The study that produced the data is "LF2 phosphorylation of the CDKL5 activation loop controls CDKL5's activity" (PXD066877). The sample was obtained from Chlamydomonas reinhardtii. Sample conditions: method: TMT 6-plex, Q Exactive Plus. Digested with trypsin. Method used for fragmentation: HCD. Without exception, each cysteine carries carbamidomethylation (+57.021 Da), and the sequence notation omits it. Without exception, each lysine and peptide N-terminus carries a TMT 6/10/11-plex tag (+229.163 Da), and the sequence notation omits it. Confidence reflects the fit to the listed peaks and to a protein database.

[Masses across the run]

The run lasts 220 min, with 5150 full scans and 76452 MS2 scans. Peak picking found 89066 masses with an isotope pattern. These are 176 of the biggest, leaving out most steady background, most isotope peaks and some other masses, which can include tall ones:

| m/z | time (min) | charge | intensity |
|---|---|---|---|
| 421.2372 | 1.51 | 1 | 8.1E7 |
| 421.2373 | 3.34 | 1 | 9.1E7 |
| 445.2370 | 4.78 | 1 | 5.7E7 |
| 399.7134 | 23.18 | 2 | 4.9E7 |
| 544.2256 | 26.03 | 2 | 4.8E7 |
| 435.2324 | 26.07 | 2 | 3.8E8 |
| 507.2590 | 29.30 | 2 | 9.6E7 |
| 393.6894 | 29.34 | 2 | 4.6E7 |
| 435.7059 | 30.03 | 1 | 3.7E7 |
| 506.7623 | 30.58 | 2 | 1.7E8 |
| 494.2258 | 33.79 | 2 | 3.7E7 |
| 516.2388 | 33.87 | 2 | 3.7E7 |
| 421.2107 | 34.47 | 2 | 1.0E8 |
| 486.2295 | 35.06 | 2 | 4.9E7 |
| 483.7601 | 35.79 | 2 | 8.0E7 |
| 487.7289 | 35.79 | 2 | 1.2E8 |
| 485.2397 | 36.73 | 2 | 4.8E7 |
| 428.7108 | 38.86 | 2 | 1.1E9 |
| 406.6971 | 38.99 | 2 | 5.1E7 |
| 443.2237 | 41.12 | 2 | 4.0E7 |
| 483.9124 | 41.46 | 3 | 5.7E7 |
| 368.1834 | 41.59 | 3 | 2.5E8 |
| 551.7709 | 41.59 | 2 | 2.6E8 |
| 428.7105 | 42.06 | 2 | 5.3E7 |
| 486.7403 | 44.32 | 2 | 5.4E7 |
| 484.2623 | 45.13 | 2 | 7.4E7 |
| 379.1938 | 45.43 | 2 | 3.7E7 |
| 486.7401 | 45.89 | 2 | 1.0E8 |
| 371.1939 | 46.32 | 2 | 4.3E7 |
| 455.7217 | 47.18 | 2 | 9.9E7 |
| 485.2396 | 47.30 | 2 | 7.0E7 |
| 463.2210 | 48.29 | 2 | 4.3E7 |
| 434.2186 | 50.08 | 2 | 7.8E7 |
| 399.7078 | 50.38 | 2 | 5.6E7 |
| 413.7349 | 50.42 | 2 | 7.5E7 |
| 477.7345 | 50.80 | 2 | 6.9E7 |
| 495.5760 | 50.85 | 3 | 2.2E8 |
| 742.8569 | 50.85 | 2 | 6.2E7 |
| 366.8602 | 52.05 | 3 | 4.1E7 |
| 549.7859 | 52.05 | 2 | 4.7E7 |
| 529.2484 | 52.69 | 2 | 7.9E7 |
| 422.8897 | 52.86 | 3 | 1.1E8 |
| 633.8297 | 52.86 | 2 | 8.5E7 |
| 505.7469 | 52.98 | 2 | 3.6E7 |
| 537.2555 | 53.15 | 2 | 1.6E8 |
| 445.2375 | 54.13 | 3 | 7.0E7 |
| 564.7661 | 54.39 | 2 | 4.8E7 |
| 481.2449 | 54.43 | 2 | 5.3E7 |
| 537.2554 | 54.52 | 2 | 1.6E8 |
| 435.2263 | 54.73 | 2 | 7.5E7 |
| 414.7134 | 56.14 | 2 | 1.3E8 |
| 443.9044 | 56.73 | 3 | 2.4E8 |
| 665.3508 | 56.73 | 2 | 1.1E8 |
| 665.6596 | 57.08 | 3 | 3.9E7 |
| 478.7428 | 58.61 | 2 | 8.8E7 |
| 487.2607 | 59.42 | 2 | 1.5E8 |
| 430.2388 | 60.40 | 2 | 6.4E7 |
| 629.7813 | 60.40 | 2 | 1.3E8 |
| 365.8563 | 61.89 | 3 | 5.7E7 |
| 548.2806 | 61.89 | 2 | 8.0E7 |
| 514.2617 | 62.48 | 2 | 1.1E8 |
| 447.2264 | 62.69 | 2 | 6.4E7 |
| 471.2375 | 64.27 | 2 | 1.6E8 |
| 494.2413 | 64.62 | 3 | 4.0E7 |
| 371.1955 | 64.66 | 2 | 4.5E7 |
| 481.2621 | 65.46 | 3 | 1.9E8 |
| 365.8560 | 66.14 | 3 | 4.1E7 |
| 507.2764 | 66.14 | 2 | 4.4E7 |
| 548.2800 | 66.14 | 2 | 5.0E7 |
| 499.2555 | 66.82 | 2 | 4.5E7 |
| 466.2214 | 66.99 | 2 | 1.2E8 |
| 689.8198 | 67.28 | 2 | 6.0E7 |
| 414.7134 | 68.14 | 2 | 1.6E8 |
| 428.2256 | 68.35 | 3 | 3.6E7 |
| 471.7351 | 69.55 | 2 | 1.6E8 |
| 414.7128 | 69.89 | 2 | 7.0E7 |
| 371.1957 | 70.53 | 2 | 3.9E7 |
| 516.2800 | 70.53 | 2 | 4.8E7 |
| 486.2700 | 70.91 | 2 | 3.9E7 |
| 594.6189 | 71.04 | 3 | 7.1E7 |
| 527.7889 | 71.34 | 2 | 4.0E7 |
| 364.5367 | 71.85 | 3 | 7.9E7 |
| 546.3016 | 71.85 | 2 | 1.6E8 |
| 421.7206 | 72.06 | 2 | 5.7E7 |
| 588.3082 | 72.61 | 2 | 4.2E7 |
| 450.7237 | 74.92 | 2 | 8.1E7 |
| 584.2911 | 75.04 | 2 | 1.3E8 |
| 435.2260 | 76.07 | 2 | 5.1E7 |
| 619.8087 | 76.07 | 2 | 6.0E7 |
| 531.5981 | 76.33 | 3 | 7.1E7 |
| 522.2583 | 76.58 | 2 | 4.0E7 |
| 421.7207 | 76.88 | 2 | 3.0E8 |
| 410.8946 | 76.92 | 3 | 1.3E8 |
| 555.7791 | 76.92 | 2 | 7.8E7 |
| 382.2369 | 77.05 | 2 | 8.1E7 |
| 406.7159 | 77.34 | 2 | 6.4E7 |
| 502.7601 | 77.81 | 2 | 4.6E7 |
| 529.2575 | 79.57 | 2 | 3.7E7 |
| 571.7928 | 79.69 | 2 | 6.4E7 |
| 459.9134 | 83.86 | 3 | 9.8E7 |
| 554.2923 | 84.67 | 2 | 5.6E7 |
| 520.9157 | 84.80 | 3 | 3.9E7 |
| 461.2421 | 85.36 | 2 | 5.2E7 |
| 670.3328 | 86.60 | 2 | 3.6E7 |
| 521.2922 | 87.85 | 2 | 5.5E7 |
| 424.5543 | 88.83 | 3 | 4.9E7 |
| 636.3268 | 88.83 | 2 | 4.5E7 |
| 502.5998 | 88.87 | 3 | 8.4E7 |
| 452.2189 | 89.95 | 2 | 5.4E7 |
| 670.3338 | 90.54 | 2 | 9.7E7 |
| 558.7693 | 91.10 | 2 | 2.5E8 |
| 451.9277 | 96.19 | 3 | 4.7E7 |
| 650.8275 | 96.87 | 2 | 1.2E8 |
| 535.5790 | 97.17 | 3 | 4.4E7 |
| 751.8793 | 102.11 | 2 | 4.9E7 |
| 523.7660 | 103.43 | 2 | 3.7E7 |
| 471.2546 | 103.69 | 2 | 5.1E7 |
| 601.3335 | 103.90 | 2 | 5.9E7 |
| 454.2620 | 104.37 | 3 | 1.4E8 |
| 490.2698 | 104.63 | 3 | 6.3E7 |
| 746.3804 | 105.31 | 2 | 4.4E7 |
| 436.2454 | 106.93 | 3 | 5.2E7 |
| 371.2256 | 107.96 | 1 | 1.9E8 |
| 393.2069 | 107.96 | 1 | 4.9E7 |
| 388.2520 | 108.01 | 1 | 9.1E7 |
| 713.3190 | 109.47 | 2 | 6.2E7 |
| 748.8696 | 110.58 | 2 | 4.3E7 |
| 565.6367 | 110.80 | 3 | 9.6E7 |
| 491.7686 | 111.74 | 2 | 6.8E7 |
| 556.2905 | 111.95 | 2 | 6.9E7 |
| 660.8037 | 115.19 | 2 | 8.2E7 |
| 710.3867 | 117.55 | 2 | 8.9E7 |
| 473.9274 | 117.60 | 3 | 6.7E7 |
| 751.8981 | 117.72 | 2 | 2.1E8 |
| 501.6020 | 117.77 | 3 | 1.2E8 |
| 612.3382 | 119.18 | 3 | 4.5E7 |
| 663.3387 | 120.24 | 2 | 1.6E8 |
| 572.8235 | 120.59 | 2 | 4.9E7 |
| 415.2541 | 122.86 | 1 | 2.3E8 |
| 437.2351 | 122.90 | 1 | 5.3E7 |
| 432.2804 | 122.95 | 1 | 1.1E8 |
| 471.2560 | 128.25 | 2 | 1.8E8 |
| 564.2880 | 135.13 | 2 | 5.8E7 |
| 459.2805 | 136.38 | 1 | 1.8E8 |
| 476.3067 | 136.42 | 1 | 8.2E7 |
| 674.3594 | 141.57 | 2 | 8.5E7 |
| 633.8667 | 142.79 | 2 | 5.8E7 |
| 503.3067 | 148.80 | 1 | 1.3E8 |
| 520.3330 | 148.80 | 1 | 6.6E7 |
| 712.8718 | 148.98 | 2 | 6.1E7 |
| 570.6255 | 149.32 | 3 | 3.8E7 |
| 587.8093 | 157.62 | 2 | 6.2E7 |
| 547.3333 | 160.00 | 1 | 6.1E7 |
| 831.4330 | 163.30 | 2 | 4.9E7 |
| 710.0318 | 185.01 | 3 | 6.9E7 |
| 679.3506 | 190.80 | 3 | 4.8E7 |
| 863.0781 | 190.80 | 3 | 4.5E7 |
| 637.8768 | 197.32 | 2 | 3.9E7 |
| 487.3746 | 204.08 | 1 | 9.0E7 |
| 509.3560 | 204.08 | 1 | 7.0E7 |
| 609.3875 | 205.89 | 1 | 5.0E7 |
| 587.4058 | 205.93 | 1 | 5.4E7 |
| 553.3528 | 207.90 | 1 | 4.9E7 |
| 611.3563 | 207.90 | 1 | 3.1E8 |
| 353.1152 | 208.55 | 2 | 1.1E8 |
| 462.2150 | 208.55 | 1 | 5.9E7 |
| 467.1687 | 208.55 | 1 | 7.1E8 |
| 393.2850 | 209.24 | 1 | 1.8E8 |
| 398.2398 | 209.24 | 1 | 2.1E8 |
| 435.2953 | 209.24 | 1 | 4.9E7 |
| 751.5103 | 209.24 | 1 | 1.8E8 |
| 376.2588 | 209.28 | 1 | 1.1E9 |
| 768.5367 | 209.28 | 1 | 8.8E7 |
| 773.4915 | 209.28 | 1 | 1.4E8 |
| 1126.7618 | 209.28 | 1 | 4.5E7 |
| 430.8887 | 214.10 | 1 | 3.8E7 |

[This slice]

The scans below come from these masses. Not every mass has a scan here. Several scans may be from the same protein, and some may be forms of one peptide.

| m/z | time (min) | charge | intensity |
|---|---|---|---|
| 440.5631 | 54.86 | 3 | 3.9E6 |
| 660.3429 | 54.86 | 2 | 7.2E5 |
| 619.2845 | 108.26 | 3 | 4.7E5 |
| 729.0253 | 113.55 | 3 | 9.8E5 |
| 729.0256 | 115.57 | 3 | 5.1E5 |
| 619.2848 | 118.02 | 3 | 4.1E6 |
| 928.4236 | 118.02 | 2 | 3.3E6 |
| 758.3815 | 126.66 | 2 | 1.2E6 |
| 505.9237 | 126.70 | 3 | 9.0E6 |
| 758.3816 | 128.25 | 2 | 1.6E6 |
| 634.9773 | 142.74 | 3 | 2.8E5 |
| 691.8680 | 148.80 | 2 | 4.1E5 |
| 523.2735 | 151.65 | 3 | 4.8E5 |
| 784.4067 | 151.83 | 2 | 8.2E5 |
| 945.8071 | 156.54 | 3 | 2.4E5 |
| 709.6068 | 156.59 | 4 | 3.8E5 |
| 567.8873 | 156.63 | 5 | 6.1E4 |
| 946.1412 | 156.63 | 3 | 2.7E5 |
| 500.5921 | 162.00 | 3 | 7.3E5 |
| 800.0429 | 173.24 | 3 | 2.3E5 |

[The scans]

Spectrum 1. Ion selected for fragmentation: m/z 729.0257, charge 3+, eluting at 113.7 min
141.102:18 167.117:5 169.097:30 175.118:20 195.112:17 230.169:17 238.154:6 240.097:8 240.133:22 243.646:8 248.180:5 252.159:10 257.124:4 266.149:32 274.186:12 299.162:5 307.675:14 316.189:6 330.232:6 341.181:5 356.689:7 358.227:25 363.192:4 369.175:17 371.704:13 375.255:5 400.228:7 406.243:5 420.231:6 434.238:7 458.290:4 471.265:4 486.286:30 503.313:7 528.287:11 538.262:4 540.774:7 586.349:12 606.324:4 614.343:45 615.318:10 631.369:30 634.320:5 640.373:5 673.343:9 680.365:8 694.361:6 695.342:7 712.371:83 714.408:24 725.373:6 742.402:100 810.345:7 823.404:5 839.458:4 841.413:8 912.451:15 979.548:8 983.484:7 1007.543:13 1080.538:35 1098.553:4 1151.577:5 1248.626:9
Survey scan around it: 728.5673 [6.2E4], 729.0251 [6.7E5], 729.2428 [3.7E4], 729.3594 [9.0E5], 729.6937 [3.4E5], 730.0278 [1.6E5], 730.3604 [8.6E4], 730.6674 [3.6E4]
ID: QQQQPPAPAAEPSGAGS(ph)VR
Assignment confidence: high, 99%
Source protein: EF-hand domain-containing protein (CHLRE_05g242200v5, A0A2K3DSF6)
Marked peaks:
b4 742.402
y8-H3PO4 712.371
b3 614.343
y12-H3PO4 1080.538
int PPA 266.149
b2 486.286
int PA 169.097
b1 358.227
a4 714.408
int APA 240.133
y1 175.118
int PA-CO 141.102
whole tag 230.169
int PAAE 369.175
int PP 195.112
y10-H3PO4 912.451
b7 1007.543
y2 274.186
a3 586.349
y6-H3PO4 528.287
y7-H3PO4 615.318
y14-H3PO4 1248.626
y15-H3PO4++ 673.343
a7 979.548
y9-H3PO4 841.413
y11-H3PO4 983.484
y12-H3PO4++ 540.774
y4-H3PO4 400.228
int PPAPA 434.238
y8-H3PO4++ 356.689
y8 810.345
b4-NH3 725.373
a1 330.232
int PP-CO 167.117
y13-H3PO4 1151.577
y5-H3PO4 471.265
int QQ 257.124
b5 839.458
a2 458.290

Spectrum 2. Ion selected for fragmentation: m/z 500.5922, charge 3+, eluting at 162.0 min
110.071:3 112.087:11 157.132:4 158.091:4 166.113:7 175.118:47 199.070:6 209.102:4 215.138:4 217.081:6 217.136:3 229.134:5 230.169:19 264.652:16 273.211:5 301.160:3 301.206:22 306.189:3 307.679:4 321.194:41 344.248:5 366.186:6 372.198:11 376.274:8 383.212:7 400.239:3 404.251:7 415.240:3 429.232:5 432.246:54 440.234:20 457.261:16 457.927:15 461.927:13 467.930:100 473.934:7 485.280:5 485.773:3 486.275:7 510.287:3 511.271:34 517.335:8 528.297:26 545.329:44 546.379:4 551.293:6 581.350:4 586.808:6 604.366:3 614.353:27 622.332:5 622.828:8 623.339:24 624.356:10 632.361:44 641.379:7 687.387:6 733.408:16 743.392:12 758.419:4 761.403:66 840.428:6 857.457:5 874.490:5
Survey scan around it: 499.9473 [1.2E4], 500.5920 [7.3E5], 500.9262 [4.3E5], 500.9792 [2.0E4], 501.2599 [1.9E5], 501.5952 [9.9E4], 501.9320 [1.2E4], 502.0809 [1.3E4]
ID: AMLSELAGS(ph)RR
Assignment confidence: high, 99%
Source protein: EF-hand domain-containing protein (CHLRE_05g242200v5, A0A2K3DSF6)
Marked peaks:
precursor-H3PO4+++ 467.930
b5 761.403
b2 432.246
y1 175.118
b4 632.361
b3 545.329
y6-H3PO4++ 321.194
b4-H2O 614.353
y5-H3PO4 528.297
b1 301.206
whole tag 230.169
a5 733.408
y5-H3PO4++ 264.652
y4-H3PO4 457.261
b5-H2O 743.392
immonium R-NH3 112.087
a3 517.335
a2 404.251
y2++ 166.113
y6-H3PO4 641.379
int SE 217.081
int SE-H2O 199.070
y10-H3PO4++ 551.293
y4-H3PO4++ 229.134
a1 273.211
y8-H3PO4 857.457
y8-H3PO4++ 429.232
b6 874.490
y1-NH3 158.091
y9-H3PO4++ 485.773
a4 604.366
y3-H3PO4 400.239

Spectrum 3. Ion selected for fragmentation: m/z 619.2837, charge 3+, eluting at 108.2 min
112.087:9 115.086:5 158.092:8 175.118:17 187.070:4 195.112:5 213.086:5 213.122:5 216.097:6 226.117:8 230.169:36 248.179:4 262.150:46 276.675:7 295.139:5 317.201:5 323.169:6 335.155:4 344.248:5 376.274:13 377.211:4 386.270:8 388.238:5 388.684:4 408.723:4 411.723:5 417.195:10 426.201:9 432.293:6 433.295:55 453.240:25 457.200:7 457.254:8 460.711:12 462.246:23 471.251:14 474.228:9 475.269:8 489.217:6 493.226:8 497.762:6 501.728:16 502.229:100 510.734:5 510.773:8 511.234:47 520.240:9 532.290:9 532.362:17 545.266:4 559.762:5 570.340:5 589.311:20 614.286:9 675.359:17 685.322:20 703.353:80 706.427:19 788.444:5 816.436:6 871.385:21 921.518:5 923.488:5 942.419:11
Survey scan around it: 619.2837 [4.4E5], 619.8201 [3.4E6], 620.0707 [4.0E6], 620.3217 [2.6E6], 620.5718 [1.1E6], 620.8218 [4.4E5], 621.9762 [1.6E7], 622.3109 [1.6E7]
ID: SASGGNLAGEAS(ph)APDSR
Assignment confidence: high, 99%
Source protein: Deleted in lung and esophageal cancer protein 1 Ig-like domain-containing protein (CHLRE_06g296850v5, A0A2K3DQM4)
Marked peaks:
b6 703.353
y2 262.150
whole tag 230.169
y9-H3PO4 871.385
b5 589.311
y7-H3PO4 685.322
y1 175.118
a6 675.359
y10-H3PO4 942.419
immonium R-NH3 112.087
y6-H3PO4 614.286
b4 532.290
y4 474.228
b3 475.269
b3-H2O 457.254
y1-NH3 158.092
y4-NH3 457.200
int ASG 216.097
b7 816.436
b1 317.201
a7 788.444
b2 388.238
y5 545.266

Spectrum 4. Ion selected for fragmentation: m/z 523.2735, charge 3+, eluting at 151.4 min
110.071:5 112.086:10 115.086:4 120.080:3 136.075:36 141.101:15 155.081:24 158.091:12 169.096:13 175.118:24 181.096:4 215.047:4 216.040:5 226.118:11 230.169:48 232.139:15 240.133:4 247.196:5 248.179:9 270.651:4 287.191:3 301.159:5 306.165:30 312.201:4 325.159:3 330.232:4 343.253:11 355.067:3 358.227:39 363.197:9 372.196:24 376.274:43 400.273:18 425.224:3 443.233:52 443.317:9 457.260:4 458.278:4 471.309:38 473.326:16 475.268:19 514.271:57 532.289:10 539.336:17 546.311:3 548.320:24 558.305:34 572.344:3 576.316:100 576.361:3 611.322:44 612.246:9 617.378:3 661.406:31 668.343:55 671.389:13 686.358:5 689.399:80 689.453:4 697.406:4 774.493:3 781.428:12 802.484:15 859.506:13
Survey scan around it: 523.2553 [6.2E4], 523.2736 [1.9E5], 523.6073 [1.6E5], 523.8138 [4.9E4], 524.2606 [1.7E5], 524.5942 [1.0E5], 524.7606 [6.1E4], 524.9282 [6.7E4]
ID: GTSTLLGPAAAS(ph)GR
Assignment confidence: high, 99%
Source protein: Deleted in lung and esophageal cancer protein 1 Ig-like domain-containing protein (CHLRE_06g296850v5, A0A2K3DQM4)
Marked peaks:
b4 576.316
b5 689.399
y6-H3PO4 514.271
y8-H3PO4 668.343
y5-H3PO4 443.233
whole tag 230.169
y7-H3PO4 611.322
b4-H2O 558.305
a5 661.406
y7-H3PO4++ 306.165
y4-H3PO4 372.196
a4 548.320
int GP 155.081
y1 175.118
b3 475.268
y2 232.139
b6 802.484
int PA-CO 141.101
int PA 169.096
b7 859.506
b5-H2O 671.389
y1-NH3 158.091
y9-H3PO4 781.428
int GPA 226.118
immonium R-NH3 112.086
y6 612.246
y3-H3PO4 301.159
int PAA 240.133
b3-H2O 457.260
b1 287.191
a6 774.493

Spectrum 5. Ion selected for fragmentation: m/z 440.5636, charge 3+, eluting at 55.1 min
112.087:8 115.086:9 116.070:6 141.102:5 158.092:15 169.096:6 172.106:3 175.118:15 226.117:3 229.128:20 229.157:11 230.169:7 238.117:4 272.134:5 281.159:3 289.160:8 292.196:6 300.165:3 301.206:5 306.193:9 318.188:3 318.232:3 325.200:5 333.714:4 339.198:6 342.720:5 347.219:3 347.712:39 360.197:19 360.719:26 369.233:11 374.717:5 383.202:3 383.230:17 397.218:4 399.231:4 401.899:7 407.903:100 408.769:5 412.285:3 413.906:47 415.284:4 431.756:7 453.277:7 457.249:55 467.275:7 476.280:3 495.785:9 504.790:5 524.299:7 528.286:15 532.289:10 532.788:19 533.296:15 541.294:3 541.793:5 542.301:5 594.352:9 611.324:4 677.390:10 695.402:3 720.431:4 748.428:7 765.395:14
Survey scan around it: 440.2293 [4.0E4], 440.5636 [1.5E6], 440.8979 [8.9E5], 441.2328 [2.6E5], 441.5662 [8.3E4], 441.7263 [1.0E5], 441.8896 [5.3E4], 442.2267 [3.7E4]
ID: ARPGT(ph)APAGGR
Assignment confidence: high, 99%
Source protein: EF-hand domain-containing protein (CHLRE_05g242200v5, A0A2K3DSF6)
Marked peaks:
precursor-H3PO4+++ 407.903
y5 457.249
b5-H3PO4++ 347.712
y5++ 229.128
y4 360.197
b6-H3PO4++ 383.230
y1-NH3 158.092
y1 175.118
y6 528.286
y9-H3PO4 765.395
b2++ 229.157
b9-H3PO4++ 495.785
b4++ 306.193
b4-NH3 594.352
y3 289.160
immonium R-NH3 112.087
whole tag 230.169
b8-H3PO4++ 467.275
b10-H3PO4++ 524.299
b7-H3PO4++ 431.756
int AP 169.096
b1 301.206
int AP-CO 141.102
y3-NH3 272.134
y7-H3PO4 611.324
int PAG 226.117
y9-H3PO4++ 383.202

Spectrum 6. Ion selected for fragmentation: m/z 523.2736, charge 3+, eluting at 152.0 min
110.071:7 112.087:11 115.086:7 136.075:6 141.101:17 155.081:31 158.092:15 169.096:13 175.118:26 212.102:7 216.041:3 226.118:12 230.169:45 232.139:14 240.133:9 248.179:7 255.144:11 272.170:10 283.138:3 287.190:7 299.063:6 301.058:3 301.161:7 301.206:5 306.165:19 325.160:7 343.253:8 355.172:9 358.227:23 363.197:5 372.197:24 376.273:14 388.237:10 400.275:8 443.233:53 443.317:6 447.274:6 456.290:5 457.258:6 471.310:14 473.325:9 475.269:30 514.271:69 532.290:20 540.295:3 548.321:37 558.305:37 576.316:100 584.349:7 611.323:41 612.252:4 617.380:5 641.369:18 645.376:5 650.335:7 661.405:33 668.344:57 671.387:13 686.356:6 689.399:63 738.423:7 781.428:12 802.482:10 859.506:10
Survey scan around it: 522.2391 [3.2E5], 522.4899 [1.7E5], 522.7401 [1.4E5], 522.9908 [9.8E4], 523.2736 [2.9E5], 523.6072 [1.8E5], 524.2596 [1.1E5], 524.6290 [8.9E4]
The same precursor as scan 4. Shared peaks include that scan's b3, b4, b5, b6, b7, y1, y2 and y6.
ID: GTSTLLGPAAAS(ph)GR
Assignment confidence: high, 99%
Source protein: Deleted in lung and esophageal cancer protein 1 Ig-like domain-containing protein (CHLRE_06g296850v5, A0A2K3DQM4)
Marked peaks:
b4 576.316
y6-H3PO4 514.271
b5 689.399
y8-H3PO4 668.344
y5-H3PO4 443.233
whole tag 230.169
y7-H3PO4 611.323
a4 548.321
b4-H2O 558.305
a5 661.405
int GP 155.081
b3 475.269
y1 175.118
y4-H3PO4 372.197
y7-H3PO4++ 306.165
int PA-CO 141.101
y1-NH3 158.092
y2 232.139
int PA 169.096
b5-H2O 671.387
int GPA 226.118
y9-H3PO4 781.428
immonium R-NH3 112.087
b7 859.506
b2 388.237
b6 802.482
int PAA 240.133
y3-H3PO4 301.161
b1 287.190
a3 447.274
b3-H2O 457.258
y6 612.252

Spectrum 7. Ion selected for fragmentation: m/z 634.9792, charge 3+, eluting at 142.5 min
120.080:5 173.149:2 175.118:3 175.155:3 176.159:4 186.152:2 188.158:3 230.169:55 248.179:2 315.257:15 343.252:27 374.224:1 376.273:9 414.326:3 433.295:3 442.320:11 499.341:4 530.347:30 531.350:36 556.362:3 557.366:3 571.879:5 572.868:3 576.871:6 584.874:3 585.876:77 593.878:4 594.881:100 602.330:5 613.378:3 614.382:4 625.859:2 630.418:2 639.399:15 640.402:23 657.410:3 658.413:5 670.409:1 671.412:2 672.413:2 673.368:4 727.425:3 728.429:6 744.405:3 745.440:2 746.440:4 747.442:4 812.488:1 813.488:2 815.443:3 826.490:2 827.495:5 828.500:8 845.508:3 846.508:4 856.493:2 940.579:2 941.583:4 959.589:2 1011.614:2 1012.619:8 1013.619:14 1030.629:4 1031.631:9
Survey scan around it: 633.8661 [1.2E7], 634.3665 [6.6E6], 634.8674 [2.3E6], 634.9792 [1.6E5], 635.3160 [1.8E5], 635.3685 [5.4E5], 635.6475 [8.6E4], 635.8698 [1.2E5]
ID: TAAEAAAFATAT(ph)ERGR
Assignment confidence: low, 55%
Alternatives: TAAEAAAFAT(ph)ATERGR, very low, 30%
Source protein: EF-hand domain-containing protein (CHLRE_05g242200v5, A0A2K3DSF6)
Marked peaks, taking the likeliest candidate:
whole tag 230.169
immonium F 120.080
b4 602.330
b5 673.368
b7 815.443
b6 744.405
y1 175.118

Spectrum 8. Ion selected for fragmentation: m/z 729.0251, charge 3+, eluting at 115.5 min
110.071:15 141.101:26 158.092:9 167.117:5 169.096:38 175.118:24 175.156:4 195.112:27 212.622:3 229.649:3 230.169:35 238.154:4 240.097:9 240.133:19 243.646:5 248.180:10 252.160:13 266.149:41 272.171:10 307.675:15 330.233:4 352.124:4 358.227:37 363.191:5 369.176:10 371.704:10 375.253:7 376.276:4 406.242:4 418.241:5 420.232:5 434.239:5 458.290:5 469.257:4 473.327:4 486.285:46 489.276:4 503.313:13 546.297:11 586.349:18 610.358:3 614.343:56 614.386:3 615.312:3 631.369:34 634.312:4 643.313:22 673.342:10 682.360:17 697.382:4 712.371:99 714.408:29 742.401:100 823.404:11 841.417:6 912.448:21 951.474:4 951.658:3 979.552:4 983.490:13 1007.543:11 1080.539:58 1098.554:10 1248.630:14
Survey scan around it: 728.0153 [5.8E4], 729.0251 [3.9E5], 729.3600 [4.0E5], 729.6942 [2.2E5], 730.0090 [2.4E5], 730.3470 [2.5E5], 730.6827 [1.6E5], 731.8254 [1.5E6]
The same precursor as scan 1, but 2 min later. A modification may sit on another residue here, which would move the fragments between the two sites. Recurring here: scan 1's b1, b2, b3, b4, b7 and y1.
ID: QQQQPPAPAAEPS(ph)GAGSVR
Assignment confidence: high, 99%
Source protein: EF-hand domain-containing protein (CHLRE_05g242200v5, A0A2K3DSF6)
Marked peaks:
b4 742.401
y8-H3PO4 712.371
y12-H3PO4 1080.539
b3 614.343
b2 486.285
int PPA 266.149
int PA 169.096
b1 358.227
whole tag 230.169
a4 714.408
int PP 195.112
int PA-CO 141.101
y1 175.118
y10-H3PO4 912.448
int APA 240.133
a3 586.349
y14-H3PO4 1248.630
y11-H3PO4 983.490
b7 1007.543
y6 546.297
int PAAE 369.176
y15-H3PO4++ 673.342
y1-NH3 158.092
y9-H3PO4 841.417
a2 458.290
int PP-CO 167.117
y4 418.241
int PPAPA 434.239
a7 979.552
a1 330.233
b2-NH3 469.257
y5 489.276
y7-H3PO4 615.312

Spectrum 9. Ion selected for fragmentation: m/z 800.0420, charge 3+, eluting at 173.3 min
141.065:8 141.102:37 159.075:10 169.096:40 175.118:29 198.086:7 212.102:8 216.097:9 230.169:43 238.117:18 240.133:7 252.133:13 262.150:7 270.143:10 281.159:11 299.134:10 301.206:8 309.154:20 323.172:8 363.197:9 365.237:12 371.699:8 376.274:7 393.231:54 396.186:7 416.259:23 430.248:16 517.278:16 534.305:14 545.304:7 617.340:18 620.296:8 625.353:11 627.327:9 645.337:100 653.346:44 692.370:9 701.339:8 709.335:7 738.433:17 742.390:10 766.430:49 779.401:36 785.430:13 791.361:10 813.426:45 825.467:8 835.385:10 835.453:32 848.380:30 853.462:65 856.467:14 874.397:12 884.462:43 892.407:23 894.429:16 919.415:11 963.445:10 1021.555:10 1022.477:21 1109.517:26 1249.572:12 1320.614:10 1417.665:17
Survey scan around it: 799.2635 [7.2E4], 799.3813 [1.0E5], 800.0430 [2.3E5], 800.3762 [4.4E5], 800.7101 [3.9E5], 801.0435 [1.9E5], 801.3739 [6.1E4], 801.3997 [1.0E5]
ID: YPYLSPATGGTAGGGTS(ph)TSTSR
Assignment confidence: low, 45%
Alternatives: YPYLSPATGGTAGGGTSTS(ph)TSR, very low, 25%; YPYLSPATGGTAGGGTST(ph)STSR, very low, 15%; YPYLSPATGGTAGGGT(ph)STSTSR, very low, 5%
Source protein: EF-hand domain-containing protein (CHLRE_05g242200v5, A0A2K3DSF6)
Marked peaks, taking the likeliest candidate:
b5 853.462
b1 393.231
b4 766.430
b3 653.346
whole tag 230.169
b5-H2O 835.453
y1 175.118
y10-H3PO4 892.407
a4 738.433
int PAT-H2O 252.133
a1 365.237
a3 625.353
int PAT 270.143
y9-H3PO4 835.385
y11-H3PO4 963.445
b7 1021.555
int TGG 216.097
y3 363.197
y6-H3PO4 620.296
a5 825.467
int TGG-H2O 198.086
y2 262.150

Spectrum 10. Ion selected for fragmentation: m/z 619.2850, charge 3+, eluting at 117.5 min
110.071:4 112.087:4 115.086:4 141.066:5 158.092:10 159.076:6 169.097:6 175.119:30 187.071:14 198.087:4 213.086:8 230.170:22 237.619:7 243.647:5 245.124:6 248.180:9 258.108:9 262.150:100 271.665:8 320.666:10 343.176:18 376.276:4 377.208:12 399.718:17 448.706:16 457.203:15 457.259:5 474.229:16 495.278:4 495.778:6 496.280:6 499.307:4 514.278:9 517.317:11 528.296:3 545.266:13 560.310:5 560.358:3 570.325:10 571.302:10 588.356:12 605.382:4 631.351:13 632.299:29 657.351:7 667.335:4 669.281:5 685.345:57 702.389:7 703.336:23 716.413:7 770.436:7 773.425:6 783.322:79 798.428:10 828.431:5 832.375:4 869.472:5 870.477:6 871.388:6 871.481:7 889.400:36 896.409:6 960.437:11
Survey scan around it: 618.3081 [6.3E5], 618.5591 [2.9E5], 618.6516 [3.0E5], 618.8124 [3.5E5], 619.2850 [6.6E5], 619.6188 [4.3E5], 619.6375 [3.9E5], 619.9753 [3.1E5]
Same precursor as scan 3, but 9 min later. A modification may sit on another residue here, which would move the fragments between the two sites. Recurring here: that scan's y1, y2, y4 and y5.
ID: SAS(ph)GGNLAGEASAPDSR
Assignment confidence: low, 60%
Alternatives: S(ph)ASGGNLAGEASAPDSR, low, 40%
Source protein: Deleted in lung and esophageal cancer protein 1 Ig-like domain-containing protein (CHLRE_06g296850v5, A0A2K3DQM4)
Marked peaks, taking the likeliest candidate:
y2 262.150
b6 783.322
b6-H3PO4 685.345
y9 889.400
y1 175.119
y6 632.299
y7 703.336
whole tag 230.170
y4 474.229
y4-NH3 457.203
int GE 187.071
y5 545.266
y10 960.437
b7-H3PO4 798.428
b5-H3PO4 571.302
y1-NH3 158.092
b4-H3PO4 514.278
int AGE 258.108
int PD 213.086
y4++ 237.619
b7 896.409
int AS 159.076
y2-NH3 245.124
y9-H2O 871.388
int AP 169.097
b3-H3PO4 457.259
b5 669.281
b8-H3PO4 869.472
int AS-H2O 141.066
immonium R-NH3 112.087
y8 832.375

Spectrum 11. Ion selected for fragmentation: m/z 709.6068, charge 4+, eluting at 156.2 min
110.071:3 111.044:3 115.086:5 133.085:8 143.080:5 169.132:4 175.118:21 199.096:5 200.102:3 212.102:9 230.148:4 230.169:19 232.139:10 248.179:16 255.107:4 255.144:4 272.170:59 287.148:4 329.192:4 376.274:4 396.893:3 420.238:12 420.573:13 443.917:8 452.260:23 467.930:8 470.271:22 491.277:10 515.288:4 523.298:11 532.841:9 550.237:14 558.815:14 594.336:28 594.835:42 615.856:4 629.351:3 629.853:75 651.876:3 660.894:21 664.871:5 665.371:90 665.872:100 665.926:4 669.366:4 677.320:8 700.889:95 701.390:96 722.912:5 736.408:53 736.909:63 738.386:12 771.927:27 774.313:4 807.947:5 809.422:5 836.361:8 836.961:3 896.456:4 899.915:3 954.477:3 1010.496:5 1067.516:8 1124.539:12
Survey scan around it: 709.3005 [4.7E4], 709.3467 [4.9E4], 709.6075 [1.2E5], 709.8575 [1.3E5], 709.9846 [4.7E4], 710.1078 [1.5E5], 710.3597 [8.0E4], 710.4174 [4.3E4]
ID: EAKEEAAAAAAAAGGGGSASAQPT(ph)PR
Assignment confidence: medium, 65%
Alternatives: EAKEEAAAAAAAAGGGGSAS(ph)AQPTPR, very low, 35%
Source protein: Deleted in lung and esophageal cancer protein 1 Ig-like domain-containing protein (CHLRE_06g296850v5, A0A2K3DQM4)
Marked peaks, taking the likeliest candidate:
b9++ isotope 665.872
b10++ isotope 701.390
b10++ 700.889
b9++ 665.371
b8++ 629.853
b11++ isotope 736.909
y2 272.170
b11++ 736.408
b7++ 594.336
b12++ 771.927
y4-H3PO4 452.260
y1 175.118
whole tag 230.169
b6++ 558.815
y4 550.237
y7-H3PO4 738.386
y13-H3PO4 1124.539
b5++ 523.298
y12-H3PO4 1067.516
y7 836.361
y11-H3PO4 1010.496
y8-H3PO4 809.422
int AA-CO 115.086
int AA 143.080
y2-NH3 255.144
y9-H3PO4 896.456
int AQ 200.102

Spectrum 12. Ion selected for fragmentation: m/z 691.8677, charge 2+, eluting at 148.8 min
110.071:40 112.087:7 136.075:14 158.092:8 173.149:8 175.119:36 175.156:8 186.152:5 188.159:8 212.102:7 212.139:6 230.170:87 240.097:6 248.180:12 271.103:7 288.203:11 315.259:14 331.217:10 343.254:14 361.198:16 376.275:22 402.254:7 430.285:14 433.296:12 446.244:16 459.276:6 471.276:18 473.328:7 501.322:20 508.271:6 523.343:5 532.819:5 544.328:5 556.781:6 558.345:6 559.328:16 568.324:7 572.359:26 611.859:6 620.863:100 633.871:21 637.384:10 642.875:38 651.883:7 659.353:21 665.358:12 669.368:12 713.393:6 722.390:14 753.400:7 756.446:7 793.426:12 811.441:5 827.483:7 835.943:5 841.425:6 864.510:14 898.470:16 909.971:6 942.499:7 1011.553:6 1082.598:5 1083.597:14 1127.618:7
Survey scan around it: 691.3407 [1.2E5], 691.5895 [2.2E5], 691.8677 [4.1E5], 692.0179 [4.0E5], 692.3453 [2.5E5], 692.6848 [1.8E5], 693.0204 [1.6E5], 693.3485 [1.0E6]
ID: LSAAPSATS(ph)LR
Assignment confidence: medium, 65%
Alternatives: LSAAPSAT(ph)SLR, very low, 25%
Source protein: EF-hand domain-containing protein (CHLRE_05g242200v5, A0A2K3DSF6)
Marked peaks, taking the likeliest candidate:
whole tag 230.170
precursor-H3PO4++ 642.875
y1 175.119
b4 572.359
b3 501.322
b1 343.254
b2 430.285
a1 315.259
y2 288.203
y1-NH3 158.092
b6 756.446
a3 473.328
y10-H3PO4 942.499
b7 827.483
immonium R-NH3 112.087
y7-H3PO4 713.393

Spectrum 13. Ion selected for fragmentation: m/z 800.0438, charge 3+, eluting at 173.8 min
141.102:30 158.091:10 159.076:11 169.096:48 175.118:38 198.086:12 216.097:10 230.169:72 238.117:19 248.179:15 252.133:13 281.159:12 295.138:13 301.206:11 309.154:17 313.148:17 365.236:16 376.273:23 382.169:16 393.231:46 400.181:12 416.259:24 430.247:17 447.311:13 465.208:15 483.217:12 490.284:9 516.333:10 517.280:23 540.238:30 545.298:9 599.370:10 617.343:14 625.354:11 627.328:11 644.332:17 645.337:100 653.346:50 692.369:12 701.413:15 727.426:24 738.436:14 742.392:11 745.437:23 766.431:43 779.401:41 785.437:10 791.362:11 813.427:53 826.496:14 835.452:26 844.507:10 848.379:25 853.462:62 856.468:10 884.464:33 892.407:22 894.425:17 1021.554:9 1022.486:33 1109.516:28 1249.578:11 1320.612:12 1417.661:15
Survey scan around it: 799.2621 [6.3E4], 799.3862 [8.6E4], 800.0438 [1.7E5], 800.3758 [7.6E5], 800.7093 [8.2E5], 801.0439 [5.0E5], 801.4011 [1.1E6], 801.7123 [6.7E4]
ID: YPYLSPATGGTAGGGTS(ph)TSTSR
Assignment confidence: very low, 30%
Alternatives: YPYLSPATGGTAGGGT(ph)STSTSR, very low, 20%; YPYLSPATGGTAGGGTSTS(ph)TSR, very low, 15%; YPYLSPATGGTAGGGTST(ph)STSR, very low, 15%
Source protein: EF-hand domain-containing protein (CHLRE_05g242200v5, A0A2K3DSF6), if the peptide is right
Marked peaks, taking the likeliest candidate:
whole tag 230.169
b5 853.462
b3 653.346
b1 393.231
b4 766.431
y1 175.118
b5-H2O 835.452
y10-H3PO4 892.407
a1 365.236
a4 738.436
int TGG-H2O 198.086
a3 625.354
int TGG 216.097
y1-NH3 158.091
b7 1021.554
b2 490.284

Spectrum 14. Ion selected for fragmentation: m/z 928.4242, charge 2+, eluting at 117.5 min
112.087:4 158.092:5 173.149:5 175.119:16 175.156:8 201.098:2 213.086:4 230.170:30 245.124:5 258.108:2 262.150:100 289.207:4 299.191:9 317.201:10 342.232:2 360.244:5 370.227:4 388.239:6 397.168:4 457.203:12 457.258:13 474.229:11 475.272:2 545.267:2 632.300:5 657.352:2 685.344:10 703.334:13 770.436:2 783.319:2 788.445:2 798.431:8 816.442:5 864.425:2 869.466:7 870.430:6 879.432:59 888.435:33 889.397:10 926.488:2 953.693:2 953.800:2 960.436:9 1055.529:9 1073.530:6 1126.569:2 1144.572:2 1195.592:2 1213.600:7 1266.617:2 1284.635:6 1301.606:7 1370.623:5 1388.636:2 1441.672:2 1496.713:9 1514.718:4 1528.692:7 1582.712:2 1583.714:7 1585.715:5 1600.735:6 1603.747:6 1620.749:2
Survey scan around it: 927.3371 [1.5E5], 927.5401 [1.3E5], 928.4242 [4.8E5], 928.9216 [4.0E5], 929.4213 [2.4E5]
The same neutral mass as scan 3, at another charge, but 9 min later. A modification may sit on another residue here, which would move the fragments between the two sites. Recurring here: that scan's b1, b2, y1, y2, y4 and y5.
ID: SAS(ph)GGNLAGEASAPDSR
Assignment confidence: low, 60%
Alternatives: S(ph)ASGGNLAGEASAPDSR, very low, 35%
Source protein: Deleted in lung and esophageal cancer protein 1 Ig-like domain-containing protein (CHLRE_06g296850v5, A0A2K3DQM4)
Marked peaks, taking the likeliest candidate:
y2 262.150
precursor-H3PO4++ 879.432
whole tag 230.170
y1 175.119
b3-H3PO4 457.258
y7 703.334
y4-NH3 457.203
y4 474.229
y9 889.397
b6-H3PO4 685.344
b1 317.201
y10 960.436
b15-H3PO4 1496.713
b10-H3PO4 1055.529
b7-H3PO4 798.431
b8-H3PO4 869.466
y14 1301.606
b12-H3PO4 1213.600
y11 1073.530
b13-H3PO4 1284.635
b2 388.239
y1-NH3 158.092
a2 360.244
y2-NH3 245.124
y6 632.300
y15-H3PO4 1370.623
a1 289.207
int PD 213.086
b2-H2O 370.227
immonium R-NH3 112.087
y5 545.267
b9-H3PO4 926.488
b6 783.319
b11-H3PO4 1126.569
int AGE 258.108
y16-H3PO4 1441.672

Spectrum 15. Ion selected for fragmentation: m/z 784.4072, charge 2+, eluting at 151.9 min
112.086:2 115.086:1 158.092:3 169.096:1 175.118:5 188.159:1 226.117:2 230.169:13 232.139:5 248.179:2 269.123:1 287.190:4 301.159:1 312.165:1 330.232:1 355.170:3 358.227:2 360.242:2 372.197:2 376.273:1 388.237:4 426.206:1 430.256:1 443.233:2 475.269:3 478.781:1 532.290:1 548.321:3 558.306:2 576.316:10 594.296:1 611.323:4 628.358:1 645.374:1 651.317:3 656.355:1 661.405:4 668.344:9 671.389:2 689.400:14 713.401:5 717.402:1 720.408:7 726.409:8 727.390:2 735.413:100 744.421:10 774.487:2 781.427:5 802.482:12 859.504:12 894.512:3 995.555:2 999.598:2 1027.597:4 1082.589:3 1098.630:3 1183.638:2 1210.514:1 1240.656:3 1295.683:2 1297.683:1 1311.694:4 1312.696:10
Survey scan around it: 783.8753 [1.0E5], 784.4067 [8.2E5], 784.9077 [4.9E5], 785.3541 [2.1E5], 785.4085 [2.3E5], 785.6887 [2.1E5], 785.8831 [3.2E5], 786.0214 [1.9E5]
The same neutral mass as scan 6, in a different charge state and at about the same time. The peaks in common include scan 6's b2, b3, b4, b5, b6, b7, y1 and y2.
ID: GTSTLLGPAAAS(ph)GR
Assignment confidence: high, 99%
Source protein: Deleted in lung and esophageal cancer protein 1 Ig-like domain-containing protein (CHLRE_06g296850v5, A0A2K3DQM4)
Marked peaks:
precursor-H3PO4++ 735.413
b5 689.400
whole tag 230.169
b7 859.504
b6 802.482
b4 576.316
y8-H3PO4 668.344
y2 232.139
y9-H3PO4 781.427
y1 175.118
b9 1027.597
y7-H3PO4 611.323
b1 287.190
a5 661.405
b2 388.237
y1-NH3 158.092
y12-H3PO4 1082.589
y10-H3PO4 894.512
b3 475.269
b10 1098.630
a4 548.321
y13-H3PO4 1183.638
y4-H3PO4 372.197
a9 999.598
y5-H3PO4 443.233
y11-H3PO4 995.555
b5-H2O 671.389
int GPA 226.117
immonium R-NH3 112.086
a2 360.242
a6 774.487
b4-H2O 558.306
y3-H3PO4 301.159
int PA 169.096

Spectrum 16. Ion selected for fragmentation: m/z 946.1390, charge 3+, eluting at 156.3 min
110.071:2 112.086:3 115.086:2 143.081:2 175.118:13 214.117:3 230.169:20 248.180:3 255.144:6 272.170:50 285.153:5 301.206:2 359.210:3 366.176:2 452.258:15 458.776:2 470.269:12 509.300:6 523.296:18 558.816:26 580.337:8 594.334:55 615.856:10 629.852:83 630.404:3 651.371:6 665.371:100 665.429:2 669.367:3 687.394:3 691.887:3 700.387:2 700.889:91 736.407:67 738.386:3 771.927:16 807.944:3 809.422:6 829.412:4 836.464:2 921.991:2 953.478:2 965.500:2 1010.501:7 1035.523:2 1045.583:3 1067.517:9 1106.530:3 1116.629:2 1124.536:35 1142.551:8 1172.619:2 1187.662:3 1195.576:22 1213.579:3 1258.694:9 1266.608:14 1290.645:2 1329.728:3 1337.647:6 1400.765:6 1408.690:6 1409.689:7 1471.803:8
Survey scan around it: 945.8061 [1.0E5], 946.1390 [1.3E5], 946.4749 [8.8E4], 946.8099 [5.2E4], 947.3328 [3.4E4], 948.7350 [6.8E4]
ID: EAKEEAAAAAAAAGGGGSAS(ph)AQPTPR at M+1
Assignment confidence: fairly high, 85%
Alternatives: EAKEEAAAAAAAAGGGGSASAQPT(ph)PR at M+1, very low, 5%
Source protein: Deleted in lung and esophageal cancer protein 1 Ig-like domain-containing protein (CHLRE_06g296850v5, A0A2K3DQM4)
Marked peaks, taking the likeliest candidate:
b9++ 665.371
b10++ 700.889
b8++ 629.852
b11++ 736.407
b7++ 594.334
y2 272.170
y13-H3PO4 1124.536
b6++ 558.816
y14-H3PO4 1195.576
whole tag 230.169
b5++ 523.296
b12++ 771.927
y4-H2O 452.258
y15-H3PO4 1266.608
y1 175.118
y4 470.269
b8 1258.694
y12-H3PO4 1067.517
b11 1471.803
y11-H3PO4 1010.501
y17-H3PO4 isotope 1409.689
y8-H3PO4 809.422
y2-NH3 255.144
y16-H3PO4 1337.647
b10 1400.765
y17-H3PO4 1408.690
int AAAA 285.153
b5 1045.583
b10-H2O++ 691.887
b1 359.210
int AAA 214.117
y7-H3PO4 738.386
b9 1329.728
b7 1187.662
y6 669.367
immonium R-NH3 112.086
int AA-CO 115.086
y10-H3PO4 953.478
int AA 143.081
b6 1116.629
b4++ 458.776

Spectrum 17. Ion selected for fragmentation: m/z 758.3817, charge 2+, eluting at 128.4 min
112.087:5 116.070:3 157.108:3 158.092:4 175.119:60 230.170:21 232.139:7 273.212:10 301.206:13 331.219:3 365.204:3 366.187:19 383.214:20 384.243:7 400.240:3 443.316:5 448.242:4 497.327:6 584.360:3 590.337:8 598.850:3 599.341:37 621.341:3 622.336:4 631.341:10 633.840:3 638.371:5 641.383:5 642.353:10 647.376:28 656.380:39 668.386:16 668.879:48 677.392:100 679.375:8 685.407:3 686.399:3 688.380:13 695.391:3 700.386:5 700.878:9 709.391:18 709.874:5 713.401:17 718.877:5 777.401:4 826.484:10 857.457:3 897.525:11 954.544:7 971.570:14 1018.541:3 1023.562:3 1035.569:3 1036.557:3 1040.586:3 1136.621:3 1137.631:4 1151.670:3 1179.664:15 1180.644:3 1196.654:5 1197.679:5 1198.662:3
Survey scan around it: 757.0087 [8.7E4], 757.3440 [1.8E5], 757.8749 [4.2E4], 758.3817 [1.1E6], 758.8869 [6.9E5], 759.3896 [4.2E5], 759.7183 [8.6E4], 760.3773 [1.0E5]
Compared with scan 2, this peptide measures about 15.99 Da heavier. The peaks in common include scan 2's b1 and y1. Shifted by that mass: that scan's b2 to 448.242, b5 to 777.401.
ID: AM(ox)LSELAGS(ph)RR
Assignment confidence: high, 99%
Source protein: EF-hand domain-containing protein (CHLRE_05g242200v5, A0A2K3DSF6)
Marked peaks:
y1 175.119
whole tag 230.170
precursor-H3PO4++ 709.391
b5-CH4SO 713.401
b1 301.206
b7-CH4SO 897.525
b6-CH4SO 826.484
a1 273.212
b2-CH4SO 384.243
b8-CH4SO 954.544
b3-CH4SO 497.327
immonium R-NH3 112.087
y6-H3PO4 641.383
b5 777.401
y1-NH3 158.092
b2 448.242
b10-H3PO4++ 622.336
y3-H3PO4 400.240
y8-H3PO4 857.457
b8 1018.541
y2 331.219
b4-CH4SO 584.360
y1-H2O 157.108

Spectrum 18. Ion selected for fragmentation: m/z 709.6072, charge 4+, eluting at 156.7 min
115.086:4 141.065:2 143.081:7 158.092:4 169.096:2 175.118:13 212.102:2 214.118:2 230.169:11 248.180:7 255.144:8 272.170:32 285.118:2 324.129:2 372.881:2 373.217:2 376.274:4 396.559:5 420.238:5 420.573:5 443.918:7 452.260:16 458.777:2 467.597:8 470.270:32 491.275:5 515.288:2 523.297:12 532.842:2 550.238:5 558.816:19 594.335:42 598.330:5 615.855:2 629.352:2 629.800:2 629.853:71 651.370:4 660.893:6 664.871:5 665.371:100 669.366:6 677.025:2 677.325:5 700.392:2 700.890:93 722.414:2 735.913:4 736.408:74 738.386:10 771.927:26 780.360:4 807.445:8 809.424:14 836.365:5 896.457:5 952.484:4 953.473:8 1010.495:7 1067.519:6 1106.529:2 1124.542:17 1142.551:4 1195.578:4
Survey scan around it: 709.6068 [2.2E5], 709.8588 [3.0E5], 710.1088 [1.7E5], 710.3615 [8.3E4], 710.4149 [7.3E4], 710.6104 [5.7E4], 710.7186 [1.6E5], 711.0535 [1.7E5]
ID: EAKEEAAAAAAAAGGGGSAS(ph)AQPTPR
Assignment confidence: high, 99%
Source protein: Deleted in lung and esophageal cancer protein 1 Ig-like domain-containing protein (CHLRE_06g296850v5, A0A2K3DQM4)
Marked peaks:
b9++ 665.371
b10++ 700.890
b11++ 736.408
b8++ 629.853
b7++ 594.335
y2 272.170
y4 470.270
b12++ 771.927
b6++ 558.816
y13-H3PO4 1124.542
y4-H2O 452.260
y8-H3PO4 809.424
y1 175.118
b5++ 523.297
whole tag 230.169
y7-H3PO4 738.386
y10-H3PO4 953.473
y2-NH3 255.144
b13++ 807.445
y11-H3PO4 1010.495
int AA 143.081
y6 669.366
y12-H3PO4 1067.519
y9-H3PO4 896.457
y7 836.365
y5 598.330
y14-H3PO4 1195.578
y1-NH3 158.092
int AA-CO 115.086
y3 373.217
int AAA 214.118
b4++ 458.777

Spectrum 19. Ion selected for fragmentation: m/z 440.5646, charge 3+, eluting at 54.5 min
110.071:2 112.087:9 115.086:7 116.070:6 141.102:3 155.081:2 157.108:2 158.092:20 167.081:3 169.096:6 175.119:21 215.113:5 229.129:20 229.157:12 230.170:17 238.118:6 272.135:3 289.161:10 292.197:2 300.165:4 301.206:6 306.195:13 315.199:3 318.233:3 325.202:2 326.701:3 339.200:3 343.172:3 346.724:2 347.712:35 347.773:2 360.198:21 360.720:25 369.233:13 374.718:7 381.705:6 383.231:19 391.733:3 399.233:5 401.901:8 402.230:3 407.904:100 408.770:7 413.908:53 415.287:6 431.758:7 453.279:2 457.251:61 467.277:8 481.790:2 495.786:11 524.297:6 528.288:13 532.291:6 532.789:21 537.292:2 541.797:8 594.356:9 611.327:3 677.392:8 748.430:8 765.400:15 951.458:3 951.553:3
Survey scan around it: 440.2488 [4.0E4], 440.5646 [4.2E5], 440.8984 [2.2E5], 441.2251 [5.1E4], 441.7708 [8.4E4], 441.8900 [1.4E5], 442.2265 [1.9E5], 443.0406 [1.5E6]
The same precursor as scan 5. Shared peaks include that scan's b2++, b4++, y1, y3, y4, y5, y5++ and y6.
ID: ARPGT(ph)APAGGR
Assignment confidence: high, 99%
Source protein: EF-hand domain-containing protein (CHLRE_05g242200v5, A0A2K3DSF6)
Marked peaks:
precursor-H3PO4+++ 407.904
y5 457.251
b5-H3PO4++ 347.712
y4 360.198
y1 175.119
y1-NH3 158.092
y5++ 229.129
b6-H3PO4++ 383.231
whole tag 230.170
y9-H3PO4 765.400
b4++ 306.195
y6 528.288
b2++ 229.157
b9-H3PO4++ 495.786
y3 289.161
b4-NH3 594.356
immonium R-NH3 112.087
b8-H3PO4++ 467.277
b7-H3PO4++ 431.758
b10-H3PO4++ 524.297
int AP 169.096
b1 301.206
y2-NH3 215.113
y3-NH3 272.135
int AP-CO 141.102
y4-NH3 343.172
y7-H3PO4 611.327
y1-H2O 157.108
int PG 155.081

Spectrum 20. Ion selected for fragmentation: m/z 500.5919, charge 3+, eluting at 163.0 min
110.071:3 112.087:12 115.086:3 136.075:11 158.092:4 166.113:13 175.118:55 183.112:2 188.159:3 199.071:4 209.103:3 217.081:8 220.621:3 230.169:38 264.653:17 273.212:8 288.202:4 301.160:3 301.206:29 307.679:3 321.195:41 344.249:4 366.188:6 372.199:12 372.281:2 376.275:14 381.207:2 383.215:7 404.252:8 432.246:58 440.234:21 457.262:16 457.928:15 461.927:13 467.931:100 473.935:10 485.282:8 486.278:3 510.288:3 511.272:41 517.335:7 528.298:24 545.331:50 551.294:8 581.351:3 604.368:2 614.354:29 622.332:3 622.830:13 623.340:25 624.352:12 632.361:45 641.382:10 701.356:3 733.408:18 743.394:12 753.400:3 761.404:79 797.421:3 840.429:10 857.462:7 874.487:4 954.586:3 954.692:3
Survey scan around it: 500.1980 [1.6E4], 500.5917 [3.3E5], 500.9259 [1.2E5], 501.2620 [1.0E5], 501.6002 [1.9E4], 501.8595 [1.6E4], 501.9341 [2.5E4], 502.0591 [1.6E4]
Same precursor as scan 2. Shared peaks include scan 2's b1, b2, b3, b4, b5, b6, y1 and y2++.
ID: AMLSELAGS(ph)RR
Assignment confidence: high, 99%
Source protein: EF-hand domain-containing protein (CHLRE_05g242200v5, A0A2K3DSF6)
Marked peaks:
precursor-H3PO4+++ 467.931
b5 761.404
b2 432.246
y1 175.118
b3 545.331
b4 632.361
y6-H3PO4++ 321.195
whole tag 230.169
b1 301.206
b4-H2O 614.354
y5-H3PO4 528.298
a5 733.408
y5-H3PO4++ 264.653
y4-H3PO4 457.262
y2++ 166.113
b5-H2O 743.394
immonium R-NH3 112.087
y6-H3PO4 641.382
int SE 217.081
a1 273.212
y10-H3PO4++ 551.294
a2 404.252
y8-H3PO4 857.462
a3 517.335
y1-NH3 158.092
b6 874.487
int SE-H2O 199.071
a4 604.368

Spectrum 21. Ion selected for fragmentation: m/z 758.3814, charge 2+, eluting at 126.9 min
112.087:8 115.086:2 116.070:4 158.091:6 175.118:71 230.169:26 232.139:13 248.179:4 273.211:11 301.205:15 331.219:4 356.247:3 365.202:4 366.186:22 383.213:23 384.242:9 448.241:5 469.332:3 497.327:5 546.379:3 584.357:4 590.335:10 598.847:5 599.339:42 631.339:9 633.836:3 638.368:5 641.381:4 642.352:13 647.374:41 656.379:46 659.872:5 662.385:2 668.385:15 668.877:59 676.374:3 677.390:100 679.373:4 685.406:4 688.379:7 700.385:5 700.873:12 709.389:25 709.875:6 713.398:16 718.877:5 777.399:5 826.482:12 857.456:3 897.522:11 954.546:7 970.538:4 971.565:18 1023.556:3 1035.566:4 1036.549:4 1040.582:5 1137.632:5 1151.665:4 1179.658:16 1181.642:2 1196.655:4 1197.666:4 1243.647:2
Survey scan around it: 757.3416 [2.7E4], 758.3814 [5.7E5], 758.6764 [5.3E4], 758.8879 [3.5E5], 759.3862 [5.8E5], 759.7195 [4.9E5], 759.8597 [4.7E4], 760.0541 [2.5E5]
The same precursor as scan 17. The peaks in common include scan 17's b1, b2, b5, y1 and y2.
ID: AM(ox)LSELAGS(ph)RR
Assignment confidence: high, 99%
Source protein: EF-hand domain-containing protein (CHLRE_05g242200v5, A0A2K3DSF6)
Marked peaks:
y1 175.118
whole tag 230.169
precursor-H3PO4++ 709.389
b5-CH4SO 713.398
b1 301.205
b6-CH4SO 826.482
b7-CH4SO 897.522
a1 273.211
b2-CH4SO 384.242
immonium R-NH3 112.087
b8-CH4SO 954.546
y1-NH3 158.091
b2 448.241
b3-CH4SO 497.327
b5 777.399
y6-H3PO4 641.381
y9-H3PO4 970.538
y2 331.219
b4-CH4SO 584.357
y8-H3PO4 857.456

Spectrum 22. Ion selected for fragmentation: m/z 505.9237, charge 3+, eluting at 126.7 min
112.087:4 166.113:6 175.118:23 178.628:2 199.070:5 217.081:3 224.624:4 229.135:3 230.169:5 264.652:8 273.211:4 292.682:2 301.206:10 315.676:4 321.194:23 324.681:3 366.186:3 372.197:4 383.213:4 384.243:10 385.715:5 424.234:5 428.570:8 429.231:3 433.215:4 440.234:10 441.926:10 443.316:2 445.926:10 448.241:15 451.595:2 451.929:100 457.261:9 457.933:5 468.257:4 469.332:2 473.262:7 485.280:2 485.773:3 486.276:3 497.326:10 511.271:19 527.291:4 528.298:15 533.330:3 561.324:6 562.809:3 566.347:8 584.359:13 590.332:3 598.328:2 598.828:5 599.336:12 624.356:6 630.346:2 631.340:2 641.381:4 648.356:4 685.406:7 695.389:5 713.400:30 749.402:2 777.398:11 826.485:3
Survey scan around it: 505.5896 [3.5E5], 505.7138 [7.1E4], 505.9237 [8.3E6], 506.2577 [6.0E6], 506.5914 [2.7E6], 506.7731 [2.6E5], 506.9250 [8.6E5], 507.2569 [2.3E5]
The same neutral mass as scan 17, at another charge, but 2 min earlier. Shared peaks include that scan's b1, b2, b5 and y1.
ID: AM(ox)LSELAGS(ph)RR
Assignment confidence: high, 99%
Source protein: EF-hand domain-containing protein (CHLRE_05g242200v5, A0A2K3DSF6)
Marked peaks:
b5-CH4SO 713.400
y6-H3PO4++ 321.194
y1 175.118
y5-H3PO4 528.298
b2 448.241
b4-CH4SO 584.359
b5 777.398
b2-CH4SO 384.243
b3-CH4SO 497.326
b1 301.206
y4-H3PO4 457.261
y5-H3PO4++ 264.652
precursor-H3PO4+++ 473.262
y2++ 166.113
b3 561.324
y7-H3PO4++ 385.715
whole tag 230.169
immonium R-NH3 112.087
a1 273.211
y6-H3PO4 641.381
b4 648.356
y9-H3PO4++ isotope 486.276
y4-H3PO4++ 229.135
b6-CH4SO 826.485
a3 533.330
y9-H3PO4++ 485.773
y8-H3PO4++ 429.231
b4-H2O 630.346
a5 749.402

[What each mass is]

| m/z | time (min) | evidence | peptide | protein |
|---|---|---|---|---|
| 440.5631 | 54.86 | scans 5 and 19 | ARPGT(ph)APAGGR | EF-hand domain-containing protein (A0A2K3DSF6) |
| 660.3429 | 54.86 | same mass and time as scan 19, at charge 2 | ARPGT(ph)APAGGR | EF-hand domain-containing protein (A0A2K3DSF6) |
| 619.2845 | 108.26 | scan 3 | SASGGNLAGEAS(ph)APDSR | Deleted in lung and esophageal cancer protein 1 Ig-like domain-containing protein (A0A2K3DQM4) |
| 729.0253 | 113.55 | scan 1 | QQQQPPAPAAEPSGAGS(ph)VR | EF-hand domain-containing protein (A0A2K3DSF6) |
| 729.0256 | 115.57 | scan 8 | QQQQPPAPAAEPS(ph)GAGSVR | EF-hand domain-containing protein (A0A2K3DSF6) |
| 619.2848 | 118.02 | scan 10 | SAS(ph)GGNLAGEASAPDSR (site uncertain) | Deleted in lung and esophageal cancer protein 1 Ig-like domain-containing protein (A0A2K3DQM4) |
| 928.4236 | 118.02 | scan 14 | SAS(ph)GGNLAGEASAPDSR (site uncertain) | Deleted in lung and esophageal cancer protein 1 Ig-like domain-containing protein (A0A2K3DQM4) |
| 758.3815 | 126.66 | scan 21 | AM(ox)LSELAGS(ph)RR | EF-hand domain-containing protein (A0A2K3DSF6) |
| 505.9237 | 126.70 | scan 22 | AM(ox)LSELAGS(ph)RR | EF-hand domain-containing protein (A0A2K3DSF6) |
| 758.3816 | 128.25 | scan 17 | AM(ox)LSELAGS(ph)RR | EF-hand domain-containing protein (A0A2K3DSF6) |
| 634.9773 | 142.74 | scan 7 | TAAEAAAFATAT(ph)ERGR (site uncertain) | EF-hand domain-containing protein (A0A2K3DSF6) |
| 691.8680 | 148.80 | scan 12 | LSAAPSATS(ph)LR (site uncertain) | EF-hand domain-containing protein (A0A2K3DSF6) |
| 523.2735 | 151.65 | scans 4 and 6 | GTSTLLGPAAAS(ph)GR | Deleted in lung and esophageal cancer protein 1 Ig-like domain-containing protein (A0A2K3DQM4) |
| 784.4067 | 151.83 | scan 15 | GTSTLLGPAAAS(ph)GR | Deleted in lung and esophageal cancer protein 1 Ig-like domain-containing protein (A0A2K3DQM4) |
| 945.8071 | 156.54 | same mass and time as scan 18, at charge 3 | EAKEEAAAAAAAAGGGGSAS(ph)AQPTPR | Deleted in lung and esophageal cancer protein 1 Ig-like domain-containing protein (A0A2K3DQM4) |
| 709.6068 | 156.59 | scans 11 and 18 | EAKEEAAAAAAAAGGGGSAS(ph)AQPTPR | Deleted in lung and esophageal cancer protein 1 Ig-like domain-containing protein (A0A2K3DQM4) |
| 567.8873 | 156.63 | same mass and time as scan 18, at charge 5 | EAKEEAAAAAAAAGGGGSAS(ph)AQPTPR | Deleted in lung and esophageal cancer protein 1 Ig-like domain-containing protein (A0A2K3DQM4) |
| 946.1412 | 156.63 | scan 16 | EAKEEAAAAAAAAGGGGSAS(ph)AQPTPR at M+1 (site uncertain) | Deleted in lung and esophageal cancer protein 1 Ig-like domain-containing protein (A0A2K3DQM4) |
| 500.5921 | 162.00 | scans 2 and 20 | AMLSELAGS(ph)RR | EF-hand domain-containing protein (A0A2K3DSF6) |
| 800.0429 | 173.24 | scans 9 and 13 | YPYLSPATGGTAGGGTS(ph)TSTSR (site uncertain) | EF-hand domain-containing protein (A0A2K3DSF6) |

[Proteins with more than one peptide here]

- Scans 1, 2, 5, 7, 8, 9, 12, 17, 19, 20, 21 and 22: 6 peptides of EF-hand domain-containing protein (CHLRE_05g242200v5, A0A2K3DSF6). These scans cover residues 29-39, 367-377, 388-406, 941-962, 1038-1053 and 1205-1215 of its 1217 residues. Scan 13 may belong here too.
- Scans 3, 4, 6, 10, 11, 14, 15, 16 and 18: 3 peptides of Deleted in lung and esophageal cancer protein 1 Ig-like domain-containing protein (CHLRE_06g296850v5, A0A2K3DQM4). These scans cover residues 1885-1898 and 2044-2086 of its 2215 residues.